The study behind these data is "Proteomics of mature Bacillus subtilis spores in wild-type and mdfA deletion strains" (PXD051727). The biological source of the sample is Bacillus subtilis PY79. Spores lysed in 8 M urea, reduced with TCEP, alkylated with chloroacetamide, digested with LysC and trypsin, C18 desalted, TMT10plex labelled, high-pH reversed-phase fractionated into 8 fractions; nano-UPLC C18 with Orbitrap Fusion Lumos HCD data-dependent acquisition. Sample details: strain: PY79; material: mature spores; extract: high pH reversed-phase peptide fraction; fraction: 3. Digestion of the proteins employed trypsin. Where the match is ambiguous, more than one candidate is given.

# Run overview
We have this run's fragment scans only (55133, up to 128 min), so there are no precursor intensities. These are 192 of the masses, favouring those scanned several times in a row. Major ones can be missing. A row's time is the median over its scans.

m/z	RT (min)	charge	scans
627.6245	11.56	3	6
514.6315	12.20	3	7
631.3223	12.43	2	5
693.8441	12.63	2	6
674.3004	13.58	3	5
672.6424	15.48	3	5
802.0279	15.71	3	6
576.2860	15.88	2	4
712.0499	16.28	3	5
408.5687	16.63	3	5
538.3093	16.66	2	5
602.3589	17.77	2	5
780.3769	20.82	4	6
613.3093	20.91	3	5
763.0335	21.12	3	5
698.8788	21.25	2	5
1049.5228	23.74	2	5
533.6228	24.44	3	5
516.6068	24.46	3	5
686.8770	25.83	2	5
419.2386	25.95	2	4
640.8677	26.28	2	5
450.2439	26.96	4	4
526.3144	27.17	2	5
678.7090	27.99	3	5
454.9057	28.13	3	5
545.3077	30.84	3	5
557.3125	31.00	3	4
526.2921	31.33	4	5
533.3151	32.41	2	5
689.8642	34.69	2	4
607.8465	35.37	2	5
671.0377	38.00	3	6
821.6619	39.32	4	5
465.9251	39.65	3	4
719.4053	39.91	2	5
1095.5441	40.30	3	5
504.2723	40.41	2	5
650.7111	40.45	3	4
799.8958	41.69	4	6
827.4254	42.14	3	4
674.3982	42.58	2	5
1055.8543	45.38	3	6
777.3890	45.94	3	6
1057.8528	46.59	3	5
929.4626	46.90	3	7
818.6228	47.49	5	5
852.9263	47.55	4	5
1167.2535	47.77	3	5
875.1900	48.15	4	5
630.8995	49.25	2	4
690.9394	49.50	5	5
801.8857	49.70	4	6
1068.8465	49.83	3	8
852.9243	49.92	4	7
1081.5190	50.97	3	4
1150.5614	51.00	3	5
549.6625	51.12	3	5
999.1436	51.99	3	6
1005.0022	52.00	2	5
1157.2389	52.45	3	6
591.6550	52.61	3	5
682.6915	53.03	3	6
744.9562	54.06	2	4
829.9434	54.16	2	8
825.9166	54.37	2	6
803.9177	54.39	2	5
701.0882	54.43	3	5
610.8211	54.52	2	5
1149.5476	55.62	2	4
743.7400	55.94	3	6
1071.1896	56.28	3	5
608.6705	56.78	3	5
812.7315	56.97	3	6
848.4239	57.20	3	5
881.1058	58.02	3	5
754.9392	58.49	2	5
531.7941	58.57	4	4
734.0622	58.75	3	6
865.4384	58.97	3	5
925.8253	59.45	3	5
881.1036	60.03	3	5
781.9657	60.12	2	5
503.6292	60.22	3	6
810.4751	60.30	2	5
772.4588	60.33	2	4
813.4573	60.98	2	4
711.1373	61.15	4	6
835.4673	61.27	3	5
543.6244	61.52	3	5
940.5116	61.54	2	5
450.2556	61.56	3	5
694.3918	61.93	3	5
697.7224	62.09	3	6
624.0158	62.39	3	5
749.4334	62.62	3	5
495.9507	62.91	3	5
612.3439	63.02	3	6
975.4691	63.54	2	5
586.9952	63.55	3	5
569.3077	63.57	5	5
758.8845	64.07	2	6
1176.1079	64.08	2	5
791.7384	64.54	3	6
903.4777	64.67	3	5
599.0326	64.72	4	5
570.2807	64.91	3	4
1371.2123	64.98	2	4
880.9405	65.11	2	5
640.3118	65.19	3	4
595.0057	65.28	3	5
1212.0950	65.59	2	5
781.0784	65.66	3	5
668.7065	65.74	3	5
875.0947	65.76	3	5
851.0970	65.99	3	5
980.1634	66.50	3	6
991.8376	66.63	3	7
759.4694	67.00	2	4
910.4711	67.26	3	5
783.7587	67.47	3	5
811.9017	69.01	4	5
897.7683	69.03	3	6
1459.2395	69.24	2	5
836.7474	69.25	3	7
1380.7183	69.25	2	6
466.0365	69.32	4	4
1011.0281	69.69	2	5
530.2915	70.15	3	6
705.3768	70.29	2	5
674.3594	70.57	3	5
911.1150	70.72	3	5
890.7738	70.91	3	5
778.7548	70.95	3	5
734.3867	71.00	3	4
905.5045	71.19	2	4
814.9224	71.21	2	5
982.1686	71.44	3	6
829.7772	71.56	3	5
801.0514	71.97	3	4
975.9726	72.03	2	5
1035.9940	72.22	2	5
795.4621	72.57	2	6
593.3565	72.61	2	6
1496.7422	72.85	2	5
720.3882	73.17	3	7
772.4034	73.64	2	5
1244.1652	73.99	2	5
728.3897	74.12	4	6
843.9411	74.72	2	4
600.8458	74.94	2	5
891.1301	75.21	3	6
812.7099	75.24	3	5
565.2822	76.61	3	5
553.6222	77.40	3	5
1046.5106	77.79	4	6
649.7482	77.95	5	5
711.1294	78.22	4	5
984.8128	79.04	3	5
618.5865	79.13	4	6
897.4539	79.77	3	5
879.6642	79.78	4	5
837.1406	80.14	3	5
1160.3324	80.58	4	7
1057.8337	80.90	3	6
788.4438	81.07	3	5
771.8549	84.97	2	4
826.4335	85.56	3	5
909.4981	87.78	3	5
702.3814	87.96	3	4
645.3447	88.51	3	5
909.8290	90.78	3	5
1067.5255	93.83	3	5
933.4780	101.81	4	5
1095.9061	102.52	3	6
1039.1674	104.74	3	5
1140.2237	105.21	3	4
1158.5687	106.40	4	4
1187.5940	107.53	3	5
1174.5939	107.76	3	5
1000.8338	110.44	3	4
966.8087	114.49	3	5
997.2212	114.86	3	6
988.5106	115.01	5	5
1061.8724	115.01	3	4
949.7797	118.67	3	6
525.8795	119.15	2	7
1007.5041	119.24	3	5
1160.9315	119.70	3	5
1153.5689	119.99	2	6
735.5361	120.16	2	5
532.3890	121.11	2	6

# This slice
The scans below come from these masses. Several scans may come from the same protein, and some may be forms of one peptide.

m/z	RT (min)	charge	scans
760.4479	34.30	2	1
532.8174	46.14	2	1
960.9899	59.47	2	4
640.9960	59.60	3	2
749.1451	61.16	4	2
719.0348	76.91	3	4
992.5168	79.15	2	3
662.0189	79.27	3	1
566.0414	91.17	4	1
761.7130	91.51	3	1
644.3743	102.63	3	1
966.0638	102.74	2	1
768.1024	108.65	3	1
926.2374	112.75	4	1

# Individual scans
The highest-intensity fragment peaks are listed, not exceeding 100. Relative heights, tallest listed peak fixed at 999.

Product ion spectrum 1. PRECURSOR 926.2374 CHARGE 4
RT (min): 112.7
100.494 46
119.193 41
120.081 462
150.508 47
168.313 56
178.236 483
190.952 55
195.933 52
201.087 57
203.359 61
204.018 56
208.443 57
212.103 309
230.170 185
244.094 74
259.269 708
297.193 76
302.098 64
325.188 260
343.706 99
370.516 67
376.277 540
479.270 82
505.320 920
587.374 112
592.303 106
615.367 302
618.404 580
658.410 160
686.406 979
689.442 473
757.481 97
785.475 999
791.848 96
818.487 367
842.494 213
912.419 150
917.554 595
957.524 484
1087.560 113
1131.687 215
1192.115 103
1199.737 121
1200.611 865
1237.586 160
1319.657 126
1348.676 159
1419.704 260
Potential peptides:
  (tmt)-GLNTAVGDEGGFAPNLGSNEEALQTIVEAIEK(tmt)	very likely, 90%
From: Enolase (eno, P37869)
Peaks accounted for:
376.277 y1 +K(tmt)
505.320 y2 +E
618.404 y3 +I
689.442 y4 +A
818.487 y5 +E
917.554 y6 +V
1131.687 y8 +TI
615.367 b4
686.406 b5 +A
785.475 b6 +V
842.494 b7 +G
957.524 b8 +D
1200.611 b11 +EGG
587.374 a4
658.410 a5
757.481 a6
201.087 int(EA)
212.103 int(PN)
244.094 int(NE)
302.098 int(GDE)
325.188 int(PNL)
120.081 imm(F)
230.170 tag ion

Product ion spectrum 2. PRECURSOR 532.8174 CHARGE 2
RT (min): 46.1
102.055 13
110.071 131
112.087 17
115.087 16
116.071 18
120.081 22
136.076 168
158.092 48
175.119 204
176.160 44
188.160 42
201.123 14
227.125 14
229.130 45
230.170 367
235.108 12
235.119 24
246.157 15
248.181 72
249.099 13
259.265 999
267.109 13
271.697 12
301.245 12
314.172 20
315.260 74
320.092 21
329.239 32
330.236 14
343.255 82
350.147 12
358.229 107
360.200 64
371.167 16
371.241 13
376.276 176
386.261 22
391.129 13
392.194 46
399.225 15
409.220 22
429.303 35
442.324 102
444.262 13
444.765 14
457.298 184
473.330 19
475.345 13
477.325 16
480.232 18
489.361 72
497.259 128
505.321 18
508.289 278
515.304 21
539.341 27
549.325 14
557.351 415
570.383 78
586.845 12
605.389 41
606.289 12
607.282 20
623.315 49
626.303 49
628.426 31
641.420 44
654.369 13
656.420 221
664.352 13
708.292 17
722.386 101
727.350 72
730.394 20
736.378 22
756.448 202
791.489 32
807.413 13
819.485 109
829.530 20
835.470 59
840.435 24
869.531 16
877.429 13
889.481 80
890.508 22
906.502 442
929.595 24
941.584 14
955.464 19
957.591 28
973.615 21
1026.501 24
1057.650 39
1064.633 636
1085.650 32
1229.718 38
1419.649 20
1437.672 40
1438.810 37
Potential peptides:
  (tmt)-IVDVYAR	near certain, 99%
From: Enolase (eno, P37869)
Peaks accounted for:
175.119 y1 +R
246.157 y2 +A
409.220 y3 +Y
508.289 y4 +V
623.315 y5 +D
722.386 y6 +V
343.255 b1 +(tmt)-I
442.324 b2 +V
557.351 b3 +D
656.420 b4 +V
819.485 b5 +Y
158.092 y1-NH3
229.130 y2-NH3
392.194 y3-NH3
606.289 y5-NH3
539.341 b3-H2O
315.260 a1
628.426 a4
791.489 a5
1064.633 precursor
314.172 int(VDV)
112.087 imm(R-NH3)
136.076 imm(Y)
230.170 tag ion

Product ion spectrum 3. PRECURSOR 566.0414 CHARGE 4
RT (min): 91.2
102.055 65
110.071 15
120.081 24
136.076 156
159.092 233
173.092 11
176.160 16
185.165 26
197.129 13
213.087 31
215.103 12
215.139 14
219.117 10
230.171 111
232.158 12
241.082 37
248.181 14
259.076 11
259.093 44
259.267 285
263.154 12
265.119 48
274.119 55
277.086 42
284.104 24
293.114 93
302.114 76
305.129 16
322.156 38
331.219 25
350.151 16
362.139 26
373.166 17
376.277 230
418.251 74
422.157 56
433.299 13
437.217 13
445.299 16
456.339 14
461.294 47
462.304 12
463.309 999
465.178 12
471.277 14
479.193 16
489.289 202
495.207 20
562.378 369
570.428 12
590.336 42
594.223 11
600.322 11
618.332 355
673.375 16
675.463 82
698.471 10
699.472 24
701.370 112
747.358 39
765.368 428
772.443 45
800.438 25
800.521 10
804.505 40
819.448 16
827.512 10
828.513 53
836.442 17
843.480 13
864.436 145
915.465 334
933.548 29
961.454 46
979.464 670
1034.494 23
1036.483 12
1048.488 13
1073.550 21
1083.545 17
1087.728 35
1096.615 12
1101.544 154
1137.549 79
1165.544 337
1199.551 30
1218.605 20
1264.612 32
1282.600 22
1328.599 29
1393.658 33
Potential peptides:
  (tmt)-TSAEM(ox)VDWYEELVSK(tmt)	near certain, 99%
From: Enolase (eno, P37869)
Peaks accounted for:
376.277 y1 +K(tmt)
463.309 y2 +S
232.158 y2(2+)
562.378 y3 +V
675.463 y4 +L
804.505 y5 +E
933.548 y6 +E
1096.615 y7 +Y
331.219 b1 +(tmt)-T
418.251 b2 +S
489.289 b3 +A
618.332 b4 +E
765.368 b5 +M(ox)
864.436 b6 +V
979.464 b7 +D
1165.544 b8 +W
1328.599 b9 +Y
445.299 y2-H2O
471.277 b3-H2O
600.322 b4-H2O
701.370 b5-CH4SO
747.358 b5-H2O
800.438 b6-CH4SO
915.465 b7-CH4SO
961.454 b7-H2O
1101.544 b8-CH4SO
1264.612 b9-CH4SO
1393.658 b10-CH4SO
461.294 a3
590.336 a4
836.442 a6
1137.549 a8
215.103 int(VD)
241.082 int(EE-H2O)
259.076 int(EM(ox)-H2O)
259.093 int(EE)
265.119 int(YE-CO)
274.119 int(DW-CO)
277.086 int(EM(ox))
293.114 int(YE)
302.114 int(DW)
322.156 int(WY-CO)
350.151 int(WY)
362.139 int(M(ox)VD)
422.157 int(YEE)
465.178 int(DWY)
479.193 int(WYE)
594.223 int(DWYE)
102.055 imm(E)
136.076 imm(Y)
159.092 imm(W)
230.171 tag ion

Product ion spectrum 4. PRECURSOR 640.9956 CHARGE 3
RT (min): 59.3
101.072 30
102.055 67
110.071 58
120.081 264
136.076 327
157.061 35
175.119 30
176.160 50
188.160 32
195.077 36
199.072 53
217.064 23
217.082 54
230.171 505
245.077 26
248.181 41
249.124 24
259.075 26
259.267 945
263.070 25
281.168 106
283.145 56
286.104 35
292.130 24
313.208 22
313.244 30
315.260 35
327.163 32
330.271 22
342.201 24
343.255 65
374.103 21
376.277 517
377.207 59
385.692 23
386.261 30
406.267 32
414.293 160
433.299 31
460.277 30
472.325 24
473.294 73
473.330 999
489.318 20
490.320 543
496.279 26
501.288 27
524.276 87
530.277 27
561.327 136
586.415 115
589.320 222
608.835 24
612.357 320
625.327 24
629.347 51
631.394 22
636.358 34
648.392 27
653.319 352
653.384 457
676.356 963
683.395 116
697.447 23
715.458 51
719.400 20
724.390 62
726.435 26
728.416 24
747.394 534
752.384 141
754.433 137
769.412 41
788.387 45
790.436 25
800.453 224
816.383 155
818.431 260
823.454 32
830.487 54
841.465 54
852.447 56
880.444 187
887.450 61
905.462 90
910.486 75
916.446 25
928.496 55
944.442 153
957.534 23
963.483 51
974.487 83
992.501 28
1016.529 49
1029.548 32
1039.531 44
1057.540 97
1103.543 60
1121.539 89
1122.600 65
Potential peptides:
  (tmt)-LAM(ox)DAASSEFYNK(tmt)	near certain, 99%
From: Enolase (eno, P37869)
Peaks accounted for:
376.277 y1 +K(tmt)
490.320 y2 +N
653.384 y3 +Y
800.453 y4 +F
1016.529 y6 +SE
343.255 b1 +(tmt)-L
414.293 b2 +A
561.327 b3 +M(ox)
676.356 b4 +D
747.394 b5 +A
818.431 b6 +A
905.462 b7 +S
992.501 b8 +S
1121.539 b9 +E
473.294 y2-NH3
636.358 y3-NH3
612.357 b4-CH4SO
683.395 b5-CH4SO
754.433 b6-CH4SO
841.465 b7-CH4SO
887.450 b7-H2O
928.496 b8-CH4SO
974.487 b8-H2O
1057.540 b9-CH4SO
315.260 a1
719.400 a5
790.436 a6
199.072 int(SE-H2O)
217.082 int(SE)
263.070 int(M(ox)D)
102.055 imm(E)
120.081 imm(F)
136.076 imm(Y)
230.171 tag ion
Further peaks fit a co-eluting peptide: (tmt)-M(ox)FEYQM(ox)NELPK(tmt) (3+), giving y2 473.330, b2 524.276, y3 586.415, b3 653.319, y4 715.458, b4 816.383, b5 944.442

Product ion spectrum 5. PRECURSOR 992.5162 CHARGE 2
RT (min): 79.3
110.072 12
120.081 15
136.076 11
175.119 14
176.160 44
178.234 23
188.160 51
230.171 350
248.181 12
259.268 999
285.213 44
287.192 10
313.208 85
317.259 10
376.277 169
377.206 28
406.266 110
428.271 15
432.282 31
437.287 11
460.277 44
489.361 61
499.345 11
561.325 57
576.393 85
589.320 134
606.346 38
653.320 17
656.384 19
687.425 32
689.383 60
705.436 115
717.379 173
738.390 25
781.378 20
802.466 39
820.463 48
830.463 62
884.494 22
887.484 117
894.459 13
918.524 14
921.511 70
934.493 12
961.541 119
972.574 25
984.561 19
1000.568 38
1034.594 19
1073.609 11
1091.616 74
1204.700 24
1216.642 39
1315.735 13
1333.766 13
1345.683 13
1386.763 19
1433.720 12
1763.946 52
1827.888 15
Potential peptides:
  (tmt)-PTVEVEVYTETGAFGR	toss-up, 55%
From: Enolase (eno, P37869), if the peptide is right
Peaks accounted for:
175.119 y1 +R
428.271 b2 +(tmt)-PT
656.384 b4 +VE
884.494 b6 +VE
499.345 a3
120.081 imm(F)
136.076 imm(Y)
230.171 tag ion

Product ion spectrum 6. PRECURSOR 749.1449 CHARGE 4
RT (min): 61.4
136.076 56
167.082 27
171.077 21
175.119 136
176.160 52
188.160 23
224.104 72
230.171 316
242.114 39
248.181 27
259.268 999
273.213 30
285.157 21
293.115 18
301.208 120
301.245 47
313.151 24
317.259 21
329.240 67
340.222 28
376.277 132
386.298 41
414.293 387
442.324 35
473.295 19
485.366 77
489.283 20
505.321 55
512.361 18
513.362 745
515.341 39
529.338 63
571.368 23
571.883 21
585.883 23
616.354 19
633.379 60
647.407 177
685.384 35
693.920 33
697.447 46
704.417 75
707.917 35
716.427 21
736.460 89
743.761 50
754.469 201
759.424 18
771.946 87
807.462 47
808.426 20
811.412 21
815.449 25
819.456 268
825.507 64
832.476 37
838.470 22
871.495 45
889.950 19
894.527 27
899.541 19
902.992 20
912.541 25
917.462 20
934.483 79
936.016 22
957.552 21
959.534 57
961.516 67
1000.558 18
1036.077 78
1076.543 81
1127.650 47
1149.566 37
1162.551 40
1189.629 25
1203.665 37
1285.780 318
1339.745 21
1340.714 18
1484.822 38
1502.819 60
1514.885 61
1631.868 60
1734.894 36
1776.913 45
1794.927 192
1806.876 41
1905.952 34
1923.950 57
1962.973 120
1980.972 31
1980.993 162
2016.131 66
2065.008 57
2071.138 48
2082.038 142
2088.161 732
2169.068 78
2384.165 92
Potential peptides:
  (tmt)-ALVPSGASTGEYEAVELRDGDK(tmt)DR	near certain, 99%
From: Enolase (eno, P37869)
Peaks accounted for:
175.119 y1 +R
647.407 y3 +K(tmt)D
819.456 y5 +GD
934.483 y6 +D
1203.665 y8 +LR
1502.819 y11 +AVE
1631.868 y12 +E
1794.927 y13 +Y
1980.993 y15 +GE
2082.038 y16 +T
2169.068 y17 +S
2384.165 y20 +SGA
301.208 b1 +(tmt)-A
414.293 b2 +L
513.362 b3 +V
697.447 b5 +PS
754.469 b6 +G
825.507 b7 +A
912.541 b8 +S
917.462 y6-NH3
1484.822 y11-H2O
1776.913 y13-H2O
1905.952 y14-H2O
1962.973 y15-H2O
2065.008 y16-NH3
736.460 b6-H2O
894.527 b8-H2O
273.213 a1
386.298 a2
485.366 a3
224.104 int(PSG-H2O)
242.114 int(PSG)
293.115 int(EY)
313.151 int(PSGA)
473.295 int(DK(tmt))
136.076 imm(Y)
230.171 tag ion
Further peaks fit a co-eluting peptide: (tmt)-VIEK(tmt)ELDEQAQEK(tmt) (3+), giving y1 376.277, b2 442.324, y2 505.321, b3 571.368, y3 633.379, y4 704.417, y5 832.476, y6 961.516, y7 1076.543, y8 1189.629, b7 1285.780

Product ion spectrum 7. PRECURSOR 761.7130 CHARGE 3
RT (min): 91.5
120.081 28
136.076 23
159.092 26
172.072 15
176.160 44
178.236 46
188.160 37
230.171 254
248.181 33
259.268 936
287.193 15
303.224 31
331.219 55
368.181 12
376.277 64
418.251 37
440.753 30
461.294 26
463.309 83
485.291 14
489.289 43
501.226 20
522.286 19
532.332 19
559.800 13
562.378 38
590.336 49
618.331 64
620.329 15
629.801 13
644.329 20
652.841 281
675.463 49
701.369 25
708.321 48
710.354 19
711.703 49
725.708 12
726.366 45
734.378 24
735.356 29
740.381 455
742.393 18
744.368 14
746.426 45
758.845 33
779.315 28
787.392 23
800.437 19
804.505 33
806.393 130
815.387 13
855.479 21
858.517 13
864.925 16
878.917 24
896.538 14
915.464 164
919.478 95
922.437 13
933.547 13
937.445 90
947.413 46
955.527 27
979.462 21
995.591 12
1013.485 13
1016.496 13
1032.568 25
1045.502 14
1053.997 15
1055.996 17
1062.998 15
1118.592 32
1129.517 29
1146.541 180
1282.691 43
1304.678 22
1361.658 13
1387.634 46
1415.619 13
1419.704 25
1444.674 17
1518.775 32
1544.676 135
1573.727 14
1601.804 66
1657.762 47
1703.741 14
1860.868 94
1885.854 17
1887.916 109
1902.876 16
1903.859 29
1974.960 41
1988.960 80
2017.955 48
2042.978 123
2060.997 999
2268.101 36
Compared with scan 3, the neutral mass is about 21.98 Da heavier. The peaks in common include scan 3's b3, b4, b7, y1, y2, y3, y4 and y5. Shifted by that mass: that scan's y6 to 955.527, y7 to 1118.592.
Potential peptides:
  (tmt)-TSAEM(ox)VDWYEELVSK(tmt) with a sodium ion in place of a proton (+21.982 Da); the site is not settled	very likely, 90%
From: Enolase (eno, P37869)
Peaks accounted for:
376.277 y1 +K(tmt)
463.309 y2 +S
562.378 y3 +V
675.463 y4 +L
804.505 y5 +E
955.527 y6 +E(na)
1118.592 y7 +Y
559.800 y7(2+)
1304.678 y8 +W
652.841 y8(2+)
1419.704 y9 +D
710.354 y9(2+)
1518.775 y10 +V
331.219 b1 +(tmt)-T
418.251 b2 +S
489.289 b3 +A
618.331 b4 +E
979.462 b7 +M(ox)VD
644.329 y8-NH3(2+)
1601.804 y11-CH4SO
701.369 b5-CH4SO
800.437 b6-CH4SO
915.464 b7-CH4SO
1544.676 b11-CH4SO
1657.762 b12-CH4SO
1703.741 b12-H2O
303.224 a1
461.294 a3
590.336 a4
740.381 precursor-CH4SO(3+)
136.076 imm(Y)
159.092 imm(W)
230.171 tag ion

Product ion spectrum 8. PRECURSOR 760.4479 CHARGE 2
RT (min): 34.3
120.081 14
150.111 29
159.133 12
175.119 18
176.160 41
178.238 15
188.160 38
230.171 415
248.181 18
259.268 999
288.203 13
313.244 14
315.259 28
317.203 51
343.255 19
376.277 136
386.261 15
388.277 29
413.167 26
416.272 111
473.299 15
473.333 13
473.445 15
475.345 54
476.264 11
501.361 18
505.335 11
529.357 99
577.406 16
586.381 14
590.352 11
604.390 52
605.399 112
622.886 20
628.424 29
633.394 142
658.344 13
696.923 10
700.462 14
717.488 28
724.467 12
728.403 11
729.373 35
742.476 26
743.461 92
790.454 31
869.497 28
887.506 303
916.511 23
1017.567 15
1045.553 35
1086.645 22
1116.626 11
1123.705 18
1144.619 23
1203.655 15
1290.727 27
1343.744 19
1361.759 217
Potential peptides:
  AGFK(tmt)PGEEVK(tmt)	near certain, 99%
From: Enolase (eno, P37869)
Peaks accounted for:
376.277 y1 +K(tmt)
475.345 y2 +V
604.390 y3 +E
790.454 y5 +GE
887.506 y6 +P
622.886 y7(2+) +K(tmt)
633.394 b4
916.511 b7 +PGE
1045.553 b8 +E
1144.619 b9 +V
586.381 y3-H2O
869.497 y6-H2O
605.399 a4
1116.626 a9
413.167 int(PGEE)
120.081 imm(F)
230.171 tag ion

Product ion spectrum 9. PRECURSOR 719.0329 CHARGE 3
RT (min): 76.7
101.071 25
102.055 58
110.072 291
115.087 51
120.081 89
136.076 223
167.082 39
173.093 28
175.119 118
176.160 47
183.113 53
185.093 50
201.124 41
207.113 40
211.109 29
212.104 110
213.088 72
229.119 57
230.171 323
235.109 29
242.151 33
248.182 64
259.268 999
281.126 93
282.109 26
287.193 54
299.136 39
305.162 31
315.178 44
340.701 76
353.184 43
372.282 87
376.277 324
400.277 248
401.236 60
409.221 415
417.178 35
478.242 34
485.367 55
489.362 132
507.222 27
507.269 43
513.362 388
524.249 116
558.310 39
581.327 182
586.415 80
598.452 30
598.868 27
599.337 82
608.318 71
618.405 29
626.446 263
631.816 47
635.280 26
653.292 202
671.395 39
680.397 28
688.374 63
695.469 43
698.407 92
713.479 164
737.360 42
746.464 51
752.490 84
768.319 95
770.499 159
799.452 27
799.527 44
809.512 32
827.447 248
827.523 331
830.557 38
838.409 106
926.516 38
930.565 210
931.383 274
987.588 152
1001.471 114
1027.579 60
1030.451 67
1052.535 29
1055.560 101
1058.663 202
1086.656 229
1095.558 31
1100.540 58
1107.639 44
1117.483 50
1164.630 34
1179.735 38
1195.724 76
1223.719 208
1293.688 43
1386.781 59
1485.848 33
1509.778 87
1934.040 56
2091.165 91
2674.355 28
Potential peptides:
  (tmt)-GNPTVEVEVYTETGAFGR	near certain, 99%
From: Enolase (eno, P37869)
Peaks accounted for:
175.119 y1 +R
507.269 y5
608.318 y6 +T
737.360 y7 +E
838.409 y8 +T
1001.471 y9 +Y
1100.540 y10 +V
287.193 b1 +(tmt)-G
401.236 b2 +N
599.337 b4 +PT
698.407 b5 +V
827.447 b6 +E
926.516 b7 +V
1055.560 b8 +E
581.327 b4-H2O
680.397 b5-H2O
799.452 a6
102.055 imm(E)
120.081 imm(F)
136.076 imm(Y)
230.171 tag ion

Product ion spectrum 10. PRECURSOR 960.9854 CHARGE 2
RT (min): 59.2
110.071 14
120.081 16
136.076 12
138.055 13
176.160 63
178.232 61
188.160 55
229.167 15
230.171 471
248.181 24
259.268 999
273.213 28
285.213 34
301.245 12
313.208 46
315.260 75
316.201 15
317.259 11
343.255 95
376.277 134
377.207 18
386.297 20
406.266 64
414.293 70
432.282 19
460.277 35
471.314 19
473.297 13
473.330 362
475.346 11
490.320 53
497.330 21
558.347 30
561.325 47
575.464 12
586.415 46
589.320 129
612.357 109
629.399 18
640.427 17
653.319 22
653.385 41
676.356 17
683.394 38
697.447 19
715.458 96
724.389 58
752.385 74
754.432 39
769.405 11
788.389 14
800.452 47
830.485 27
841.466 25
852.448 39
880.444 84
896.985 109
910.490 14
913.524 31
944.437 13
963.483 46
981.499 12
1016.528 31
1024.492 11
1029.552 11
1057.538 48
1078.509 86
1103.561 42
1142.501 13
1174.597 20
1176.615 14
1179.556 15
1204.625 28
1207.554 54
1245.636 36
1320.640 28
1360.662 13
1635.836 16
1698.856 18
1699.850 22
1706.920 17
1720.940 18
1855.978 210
Same neutral mass as scan 4, in a different charge state and at about the same time. The peaks in common include that scan's b2, b3, b4, y1, y2, y3, y4 and y6.
Potential peptides:
  (tmt)-LAM(ox)DAASSEFYNK(tmt)	very likely, 90%
From: Enolase (eno, P37869)
Peaks accounted for:
376.277 y1 +K(tmt)
490.320 y2 +N
653.385 y3 +Y
800.452 y4 +F
1016.528 y6 +SE
1103.561 y7 +S
1174.597 y8 +A
1245.636 y9 +A
1360.662 y10 +D
343.255 b1 +(tmt)-L
414.293 b2 +A
561.325 b3 +M(ox)
676.356 b4 +D
473.297 y2-NH3
497.330 b3-CH4SO
612.357 b4-CH4SO
683.394 b5-CH4SO
754.432 b6-CH4SO
841.466 b7-CH4SO
1057.538 b9-CH4SO
315.260 a1
386.297 a2
120.081 imm(F)
136.076 imm(Y)
230.171 tag ion
Further peaks fit a co-eluting peptide: (tmt)-M(ox)FEYQM(ox)NELPK(tmt) (2+), giving y2 473.330, y3 586.415, b3 653.319, y4 715.458, b5 944.437

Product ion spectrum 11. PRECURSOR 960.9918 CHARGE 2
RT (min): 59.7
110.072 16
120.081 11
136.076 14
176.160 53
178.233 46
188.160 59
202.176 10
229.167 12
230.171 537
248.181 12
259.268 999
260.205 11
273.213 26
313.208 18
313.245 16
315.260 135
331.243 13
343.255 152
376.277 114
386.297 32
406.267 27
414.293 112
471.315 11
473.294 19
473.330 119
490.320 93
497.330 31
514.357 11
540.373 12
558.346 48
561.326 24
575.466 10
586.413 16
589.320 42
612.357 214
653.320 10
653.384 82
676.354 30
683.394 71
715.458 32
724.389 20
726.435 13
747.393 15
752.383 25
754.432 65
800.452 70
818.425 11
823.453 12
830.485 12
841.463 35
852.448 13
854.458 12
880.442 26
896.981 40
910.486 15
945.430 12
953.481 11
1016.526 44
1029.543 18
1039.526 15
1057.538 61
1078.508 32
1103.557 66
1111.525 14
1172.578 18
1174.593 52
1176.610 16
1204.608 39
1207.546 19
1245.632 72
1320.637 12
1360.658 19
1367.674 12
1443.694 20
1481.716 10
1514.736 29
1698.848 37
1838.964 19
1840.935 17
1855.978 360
The same neutral mass as scan 4, at another charge and at about the same time. The peaks in common include that scan's b4, b5, b6, y1, y2, y3, y4 and y6.
Potential peptides:
  (tmt)-LAM(ox)DAASSEFYNK(tmt)	near certain, 99%
From: Enolase (eno, P37869)
Peaks accounted for:
376.277 y1 +K(tmt)
490.320 y2 +N
653.384 y3 +Y
800.452 y4 +F
1016.526 y6 +SE
1103.557 y7 +S
1174.593 y8 +A
1245.632 y9 +A
1360.658 y10 +D
343.255 b1 +(tmt)-L
414.293 b2 +A
561.326 b3 +M(ox)
676.354 b4 +D
747.393 b5 +A
818.425 b6 +A
473.294 y2-NH3
1443.694 y11-CH4SO
1514.736 y12-CH4SO
497.330 b3-CH4SO
612.357 b4-CH4SO
683.394 b5-CH4SO
754.432 b6-CH4SO
841.463 b7-CH4SO
1057.538 b9-CH4SO
1204.608 b10-CH4SO
1367.674 b11-CH4SO
1481.716 b12-CH4SO
315.260 a1
386.297 a2
120.081 imm(F)
136.076 imm(Y)
230.171 tag ion

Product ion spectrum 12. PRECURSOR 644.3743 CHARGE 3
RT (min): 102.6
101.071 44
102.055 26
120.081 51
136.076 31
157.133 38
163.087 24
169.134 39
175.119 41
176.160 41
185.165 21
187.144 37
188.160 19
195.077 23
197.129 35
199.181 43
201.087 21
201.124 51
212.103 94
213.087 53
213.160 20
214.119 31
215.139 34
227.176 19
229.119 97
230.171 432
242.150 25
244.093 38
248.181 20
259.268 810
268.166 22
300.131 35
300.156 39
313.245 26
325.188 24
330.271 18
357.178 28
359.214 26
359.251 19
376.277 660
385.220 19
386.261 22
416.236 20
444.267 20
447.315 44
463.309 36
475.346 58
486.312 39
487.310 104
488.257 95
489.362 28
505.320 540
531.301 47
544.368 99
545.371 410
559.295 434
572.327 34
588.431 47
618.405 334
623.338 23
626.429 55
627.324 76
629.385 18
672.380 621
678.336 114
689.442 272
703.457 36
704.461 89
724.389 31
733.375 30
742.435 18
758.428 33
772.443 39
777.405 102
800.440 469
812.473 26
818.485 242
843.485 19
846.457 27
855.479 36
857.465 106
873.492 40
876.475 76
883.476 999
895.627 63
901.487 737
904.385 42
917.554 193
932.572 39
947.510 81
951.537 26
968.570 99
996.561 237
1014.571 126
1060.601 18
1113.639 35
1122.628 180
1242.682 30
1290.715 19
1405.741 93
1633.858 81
Compared with scan 1, this peptide measures about 1770.82 Da lighter. Shared peaks include scan 1's y1, y2, y3, y4, y5 and y6.
Potential peptides:
  (tmt)-EEALQTIVEAIEK(tmt)	near certain, 99%
From: Enolase (eno, P37869)
Peaks accounted for:
376.277 y1 +K(tmt)
505.320 y2 +E
618.405 y3 +I
689.442 y4 +A
818.485 y5 +E
917.554 y6 +V
359.214 b1 +(tmt)-E
488.257 b2 +E
559.295 b3 +A
672.380 b4 +L
800.440 b5 +Q
901.487 b6 +T
1014.571 b7 +I
1113.639 b8 +V
1242.682 b9 +E
359.251 y1-NH3
487.310 y2-H2O
883.476 b6-H2O
996.561 b7-H2O
531.301 a3
772.443 a5
873.492 a6
185.165 int(IV-CO)
187.144 int(TI-CO)
197.129 int(TI-H2O)
201.087 int(EA)
201.124 int(VE-CO)
213.160 int(IV)
215.139 int(TI)
229.119 int(VE)
242.150 int(LQ)
300.156 int(VEA)
101.071 imm(Q)
102.055 imm(E)
230.171 tag ion

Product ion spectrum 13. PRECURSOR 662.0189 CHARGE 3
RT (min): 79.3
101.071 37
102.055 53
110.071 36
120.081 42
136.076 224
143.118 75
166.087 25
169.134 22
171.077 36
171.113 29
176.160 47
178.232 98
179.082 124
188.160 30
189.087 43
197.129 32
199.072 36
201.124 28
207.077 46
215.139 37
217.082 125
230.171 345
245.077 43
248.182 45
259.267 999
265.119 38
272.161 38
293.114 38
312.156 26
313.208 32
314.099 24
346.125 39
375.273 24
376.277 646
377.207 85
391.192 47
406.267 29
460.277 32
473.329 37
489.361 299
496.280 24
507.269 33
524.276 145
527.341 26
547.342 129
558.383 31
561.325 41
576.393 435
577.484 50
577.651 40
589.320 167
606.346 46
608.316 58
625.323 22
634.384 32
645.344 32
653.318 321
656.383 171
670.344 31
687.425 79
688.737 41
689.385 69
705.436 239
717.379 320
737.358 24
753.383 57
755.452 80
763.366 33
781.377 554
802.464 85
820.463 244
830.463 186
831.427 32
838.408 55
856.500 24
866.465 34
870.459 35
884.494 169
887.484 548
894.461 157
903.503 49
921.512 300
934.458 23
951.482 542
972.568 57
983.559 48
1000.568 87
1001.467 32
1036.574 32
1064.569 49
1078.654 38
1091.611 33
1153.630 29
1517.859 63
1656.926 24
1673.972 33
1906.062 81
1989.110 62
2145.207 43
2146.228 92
Relative to scan 9, the neutral mass is about 171.04 Da lighter. The peaks in common include that scan's y5, y6, y7, y8 and y9.
Potential peptides:
  (tmt)-PTVEVEVYTETGAFGR	very likely, 90%
From: Enolase (eno, P37869)
Peaks accounted for:
507.269 y5
608.316 y6 +T
737.358 y7 +E
838.408 y8 +T
1001.467 y9 +Y
527.341 b3 +(tmt)-PTV
656.383 b4 +E
755.452 b5 +V
884.494 b6 +E
983.559 b7 +V
856.500 a6
102.055 imm(E)
120.081 imm(F)
136.076 imm(Y)
230.171 tag ion

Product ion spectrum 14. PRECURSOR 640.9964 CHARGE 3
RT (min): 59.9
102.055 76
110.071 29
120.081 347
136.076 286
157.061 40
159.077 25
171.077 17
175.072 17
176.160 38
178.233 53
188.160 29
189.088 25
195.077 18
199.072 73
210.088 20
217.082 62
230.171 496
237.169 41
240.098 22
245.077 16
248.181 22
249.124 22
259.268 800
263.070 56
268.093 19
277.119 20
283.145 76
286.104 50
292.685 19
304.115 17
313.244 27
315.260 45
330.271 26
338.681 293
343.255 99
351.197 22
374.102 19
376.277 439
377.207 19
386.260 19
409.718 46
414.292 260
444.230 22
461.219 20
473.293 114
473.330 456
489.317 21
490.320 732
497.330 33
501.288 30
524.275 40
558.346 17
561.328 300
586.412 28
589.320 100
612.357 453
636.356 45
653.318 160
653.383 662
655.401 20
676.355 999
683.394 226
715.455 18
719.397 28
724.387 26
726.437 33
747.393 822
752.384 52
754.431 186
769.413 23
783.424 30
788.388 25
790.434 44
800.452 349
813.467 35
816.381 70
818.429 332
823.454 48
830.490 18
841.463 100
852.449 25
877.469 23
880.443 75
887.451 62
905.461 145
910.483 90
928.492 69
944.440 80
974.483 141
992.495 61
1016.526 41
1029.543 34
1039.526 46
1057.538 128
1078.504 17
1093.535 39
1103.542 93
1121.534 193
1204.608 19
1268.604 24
The same neutral mass as scan 11, at another charge and at about the same time. The peaks in common include that scan's b4, b5, b6, y1, y2, y3, y4 and y6.
Potential peptides:
  (tmt)-LAM(ox)DAASSEFYNK(tmt)	near certain, 99%
From: Enolase (eno, P37869)
Peaks accounted for:
376.277 y1 +K(tmt)
490.320 y2 +N
653.383 y3 +Y
800.452 y4 +F
1016.526 y6 +SE
343.255 b1 +(tmt)-L
414.292 b2 +A
561.328 b3 +M(ox)
676.355 b4 +D
747.393 b5 +A
818.429 b6 +A
905.461 b7 +S
992.495 b8 +S
1121.534 b9 +E
1268.604 b10 +F
473.293 y2-NH3
636.356 y3-NH3
783.424 y4-NH3
497.330 b3-CH4SO
612.357 b4-CH4SO
683.394 b5-CH4SO
754.431 b6-CH4SO
841.463 b7-CH4SO
887.451 b7-H2O
928.492 b8-CH4SO
974.483 b8-H2O
1057.538 b9-CH4SO
1204.608 b10-CH4SO
315.260 a1
719.397 a5
790.434 a6
877.469 a7
1093.535 a9
157.061 int(SS-H2O)
159.077 int(AS)
175.072 int(SS)
189.088 int(SE-CO)
199.072 int(SE-H2O)
217.082 int(SE)
249.124 int(EF-CO)
263.070 int(M(ox)D)
277.119 int(EF)
286.104 int(SSE-H2O)
304.115 int(SSE)
102.055 imm(E)
120.081 imm(F)
136.076 imm(Y)
230.171 tag ion
Further peaks fit a co-eluting peptide: (tmt)-M(ox)FEYQM(ox)NELPK(tmt) (3+), giving y2 473.330, b2 524.275, y3 586.412, b3 653.318, y4 715.455, b4 816.381, b5 944.440

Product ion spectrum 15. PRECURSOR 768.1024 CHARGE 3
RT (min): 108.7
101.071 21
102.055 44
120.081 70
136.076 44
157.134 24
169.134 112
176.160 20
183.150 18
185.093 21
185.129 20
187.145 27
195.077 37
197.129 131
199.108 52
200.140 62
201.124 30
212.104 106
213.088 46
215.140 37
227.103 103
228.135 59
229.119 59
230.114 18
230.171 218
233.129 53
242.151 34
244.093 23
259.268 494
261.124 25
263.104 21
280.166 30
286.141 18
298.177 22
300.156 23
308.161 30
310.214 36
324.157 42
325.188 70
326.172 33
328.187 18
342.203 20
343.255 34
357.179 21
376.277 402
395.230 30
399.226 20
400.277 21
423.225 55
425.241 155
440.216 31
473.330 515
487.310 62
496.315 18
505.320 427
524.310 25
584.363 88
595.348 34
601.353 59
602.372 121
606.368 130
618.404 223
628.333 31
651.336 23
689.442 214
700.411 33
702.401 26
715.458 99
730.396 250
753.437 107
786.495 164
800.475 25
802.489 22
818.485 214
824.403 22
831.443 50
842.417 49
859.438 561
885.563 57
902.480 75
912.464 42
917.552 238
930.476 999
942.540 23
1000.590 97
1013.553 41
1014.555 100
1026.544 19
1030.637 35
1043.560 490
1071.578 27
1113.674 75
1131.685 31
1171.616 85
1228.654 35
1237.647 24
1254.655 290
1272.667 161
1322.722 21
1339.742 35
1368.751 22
Compared with scan 12, this peptide measures about 371.18 Da heavier. Shared peaks include scan 12's y1, y2, y3, y4, y5 and y6. Shifted by that mass: that scan's b1 to 730.396 (b5 here), b2 to 859.438 (b6 here), b3 to 930.476 (b7 here), b4 to 1043.560 (b8 here), b5 to 1171.616 (b9 here).
Potential peptides:
  (tmt)-LGSNEEALQTIVEAIEK(tmt)	near certain, 99%
From: Enolase (eno, P37869)
Peaks accounted for:
376.277 y1 +K(tmt)
505.320 y2 +E
618.404 y3 +I
689.442 y4 +A
818.485 y5 +E
917.552 y6 +V
1030.637 y7 +I
1131.685 y8 +T
343.255 b1 +(tmt)-L
400.277 b2 +G
487.310 b3 +S
601.353 b4 +N
730.396 b5 +E
859.438 b6 +E
930.476 b7 +A
1043.560 b8 +L
1171.616 b9 +Q
1272.667 b10 +T
800.475 y5-H2O
1113.674 y8-H2O
842.417 b6-NH3
912.464 b7-H2O
1254.655 b10-H2O
702.401 a5
831.443 a6
902.480 a7
157.134 int(AL-CO)
185.129 int(AL)
187.145 int(TI-CO)
197.129 int(TI-H2O)
201.124 int(VE-CO)
212.104 int(QT-H2O)
215.140 int(TI)
229.119 int(VE)
230.114 int(QT)
242.151 int(LQ)
244.093 int(NE)
300.156 int(VEA)
342.203 int(IVE)
101.071 imm(Q)
102.055 imm(E)
230.171 tag ion

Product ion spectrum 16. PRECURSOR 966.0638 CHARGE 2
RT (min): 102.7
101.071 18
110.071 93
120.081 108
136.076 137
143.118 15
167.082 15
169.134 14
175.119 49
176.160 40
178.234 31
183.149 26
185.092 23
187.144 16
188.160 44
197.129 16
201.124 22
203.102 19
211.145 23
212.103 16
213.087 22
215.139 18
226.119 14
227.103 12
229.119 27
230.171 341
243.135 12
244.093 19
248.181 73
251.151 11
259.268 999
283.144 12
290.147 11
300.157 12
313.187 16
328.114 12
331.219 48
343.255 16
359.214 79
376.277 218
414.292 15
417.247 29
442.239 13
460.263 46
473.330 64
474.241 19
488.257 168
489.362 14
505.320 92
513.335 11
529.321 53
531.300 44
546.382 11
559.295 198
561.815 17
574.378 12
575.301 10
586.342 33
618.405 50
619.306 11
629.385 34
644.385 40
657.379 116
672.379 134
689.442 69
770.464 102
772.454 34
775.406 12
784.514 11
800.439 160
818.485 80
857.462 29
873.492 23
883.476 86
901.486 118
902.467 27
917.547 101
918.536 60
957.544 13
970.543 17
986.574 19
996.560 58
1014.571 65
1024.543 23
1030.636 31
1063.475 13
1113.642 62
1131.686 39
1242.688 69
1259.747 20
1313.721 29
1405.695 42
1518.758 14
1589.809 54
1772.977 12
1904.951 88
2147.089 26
The same neutral mass as scan 12, at another charge and at about the same time. Shared peaks include that scan's b8, b9, y1, y2, y3, y4, y5 and y6.
Potential peptides:
  (tmt)-EEALQTIVEAIEK(tmt)	near certain, 99%
From: Enolase (eno, P37869)
Peaks accounted for:
376.277 y1 +K(tmt)
505.320 y2 +E
618.405 y3 +I
689.442 y4 +A
818.485 y5 +E
917.547 y6 +V
1030.636 y7 +I
1131.686 y8 +T
1259.747 y9 +Q
359.214 b1 +(tmt)-E
488.257 b2 +E
559.295 b3 +A
672.379 b4 +L
800.439 b5 +Q
901.486 b6 +T
1014.571 b7 +I
1113.642 b8 +V
1242.688 b9 +E
1313.721 b10 +A
883.476 b6-H2O
996.560 b7-H2O
331.219 a1
460.263 a2
531.300 a3
644.385 a4
873.492 a6
986.574 a7
957.544 precursor-NH3(2+)
300.157 int(VEA)
313.187 int(ALQ)
101.071 imm(Q)
230.171 tag ion

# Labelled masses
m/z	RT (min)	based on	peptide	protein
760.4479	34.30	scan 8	AGFK(tmt)PGEEVK(tmt)	eno
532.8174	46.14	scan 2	(tmt)-IVDVYAR	eno
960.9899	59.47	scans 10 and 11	(tmt)-LAM(ox)DAASSEFYNK(tmt)	eno
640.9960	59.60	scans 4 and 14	(tmt)-LAM(ox)DAASSEFYNK(tmt)	eno
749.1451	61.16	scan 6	(tmt)-ALVPSGASTGEYEAVELRDGDK(tmt)DR	eno
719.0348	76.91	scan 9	(tmt)-GNPTVEVEVYTETGAFGR	eno
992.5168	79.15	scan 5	(tmt)-PTVEVEVYTETGAFGR (uncertain)	eno, if the peptide is right
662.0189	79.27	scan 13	(tmt)-PTVEVEVYTETGAFGR	eno
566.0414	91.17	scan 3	(tmt)-TSAEM(ox)VDWYEELVSK(tmt)	eno
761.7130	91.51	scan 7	(tmt)-TSAEM(ox)VDWYEELVSK(tmt) with a sodium ion in place of a proton (+21.982 Da); the site is not settled	eno
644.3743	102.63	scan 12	(tmt)-EEALQTIVEAIEK(tmt)	eno
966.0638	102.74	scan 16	(tmt)-EEALQTIVEAIEK(tmt)	eno
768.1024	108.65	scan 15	(tmt)-LGSNEEALQTIVEAIEK(tmt)	eno
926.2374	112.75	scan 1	(tmt)-GLNTAVGDEGGFAPNLGSNEEALQTIVEAIEK(tmt)	eno

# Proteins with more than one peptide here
- Scans 1, 2, 3, 4, 6, 7, 8, 9, 10, 11, 12, 13, 14, 15 and 16: 10 peptides of Enolase (eno, P37869). These scans cover residues 4-10, 17-58, 197-251 and 266-280 of its 430 residues. Scan 5 may belong here too.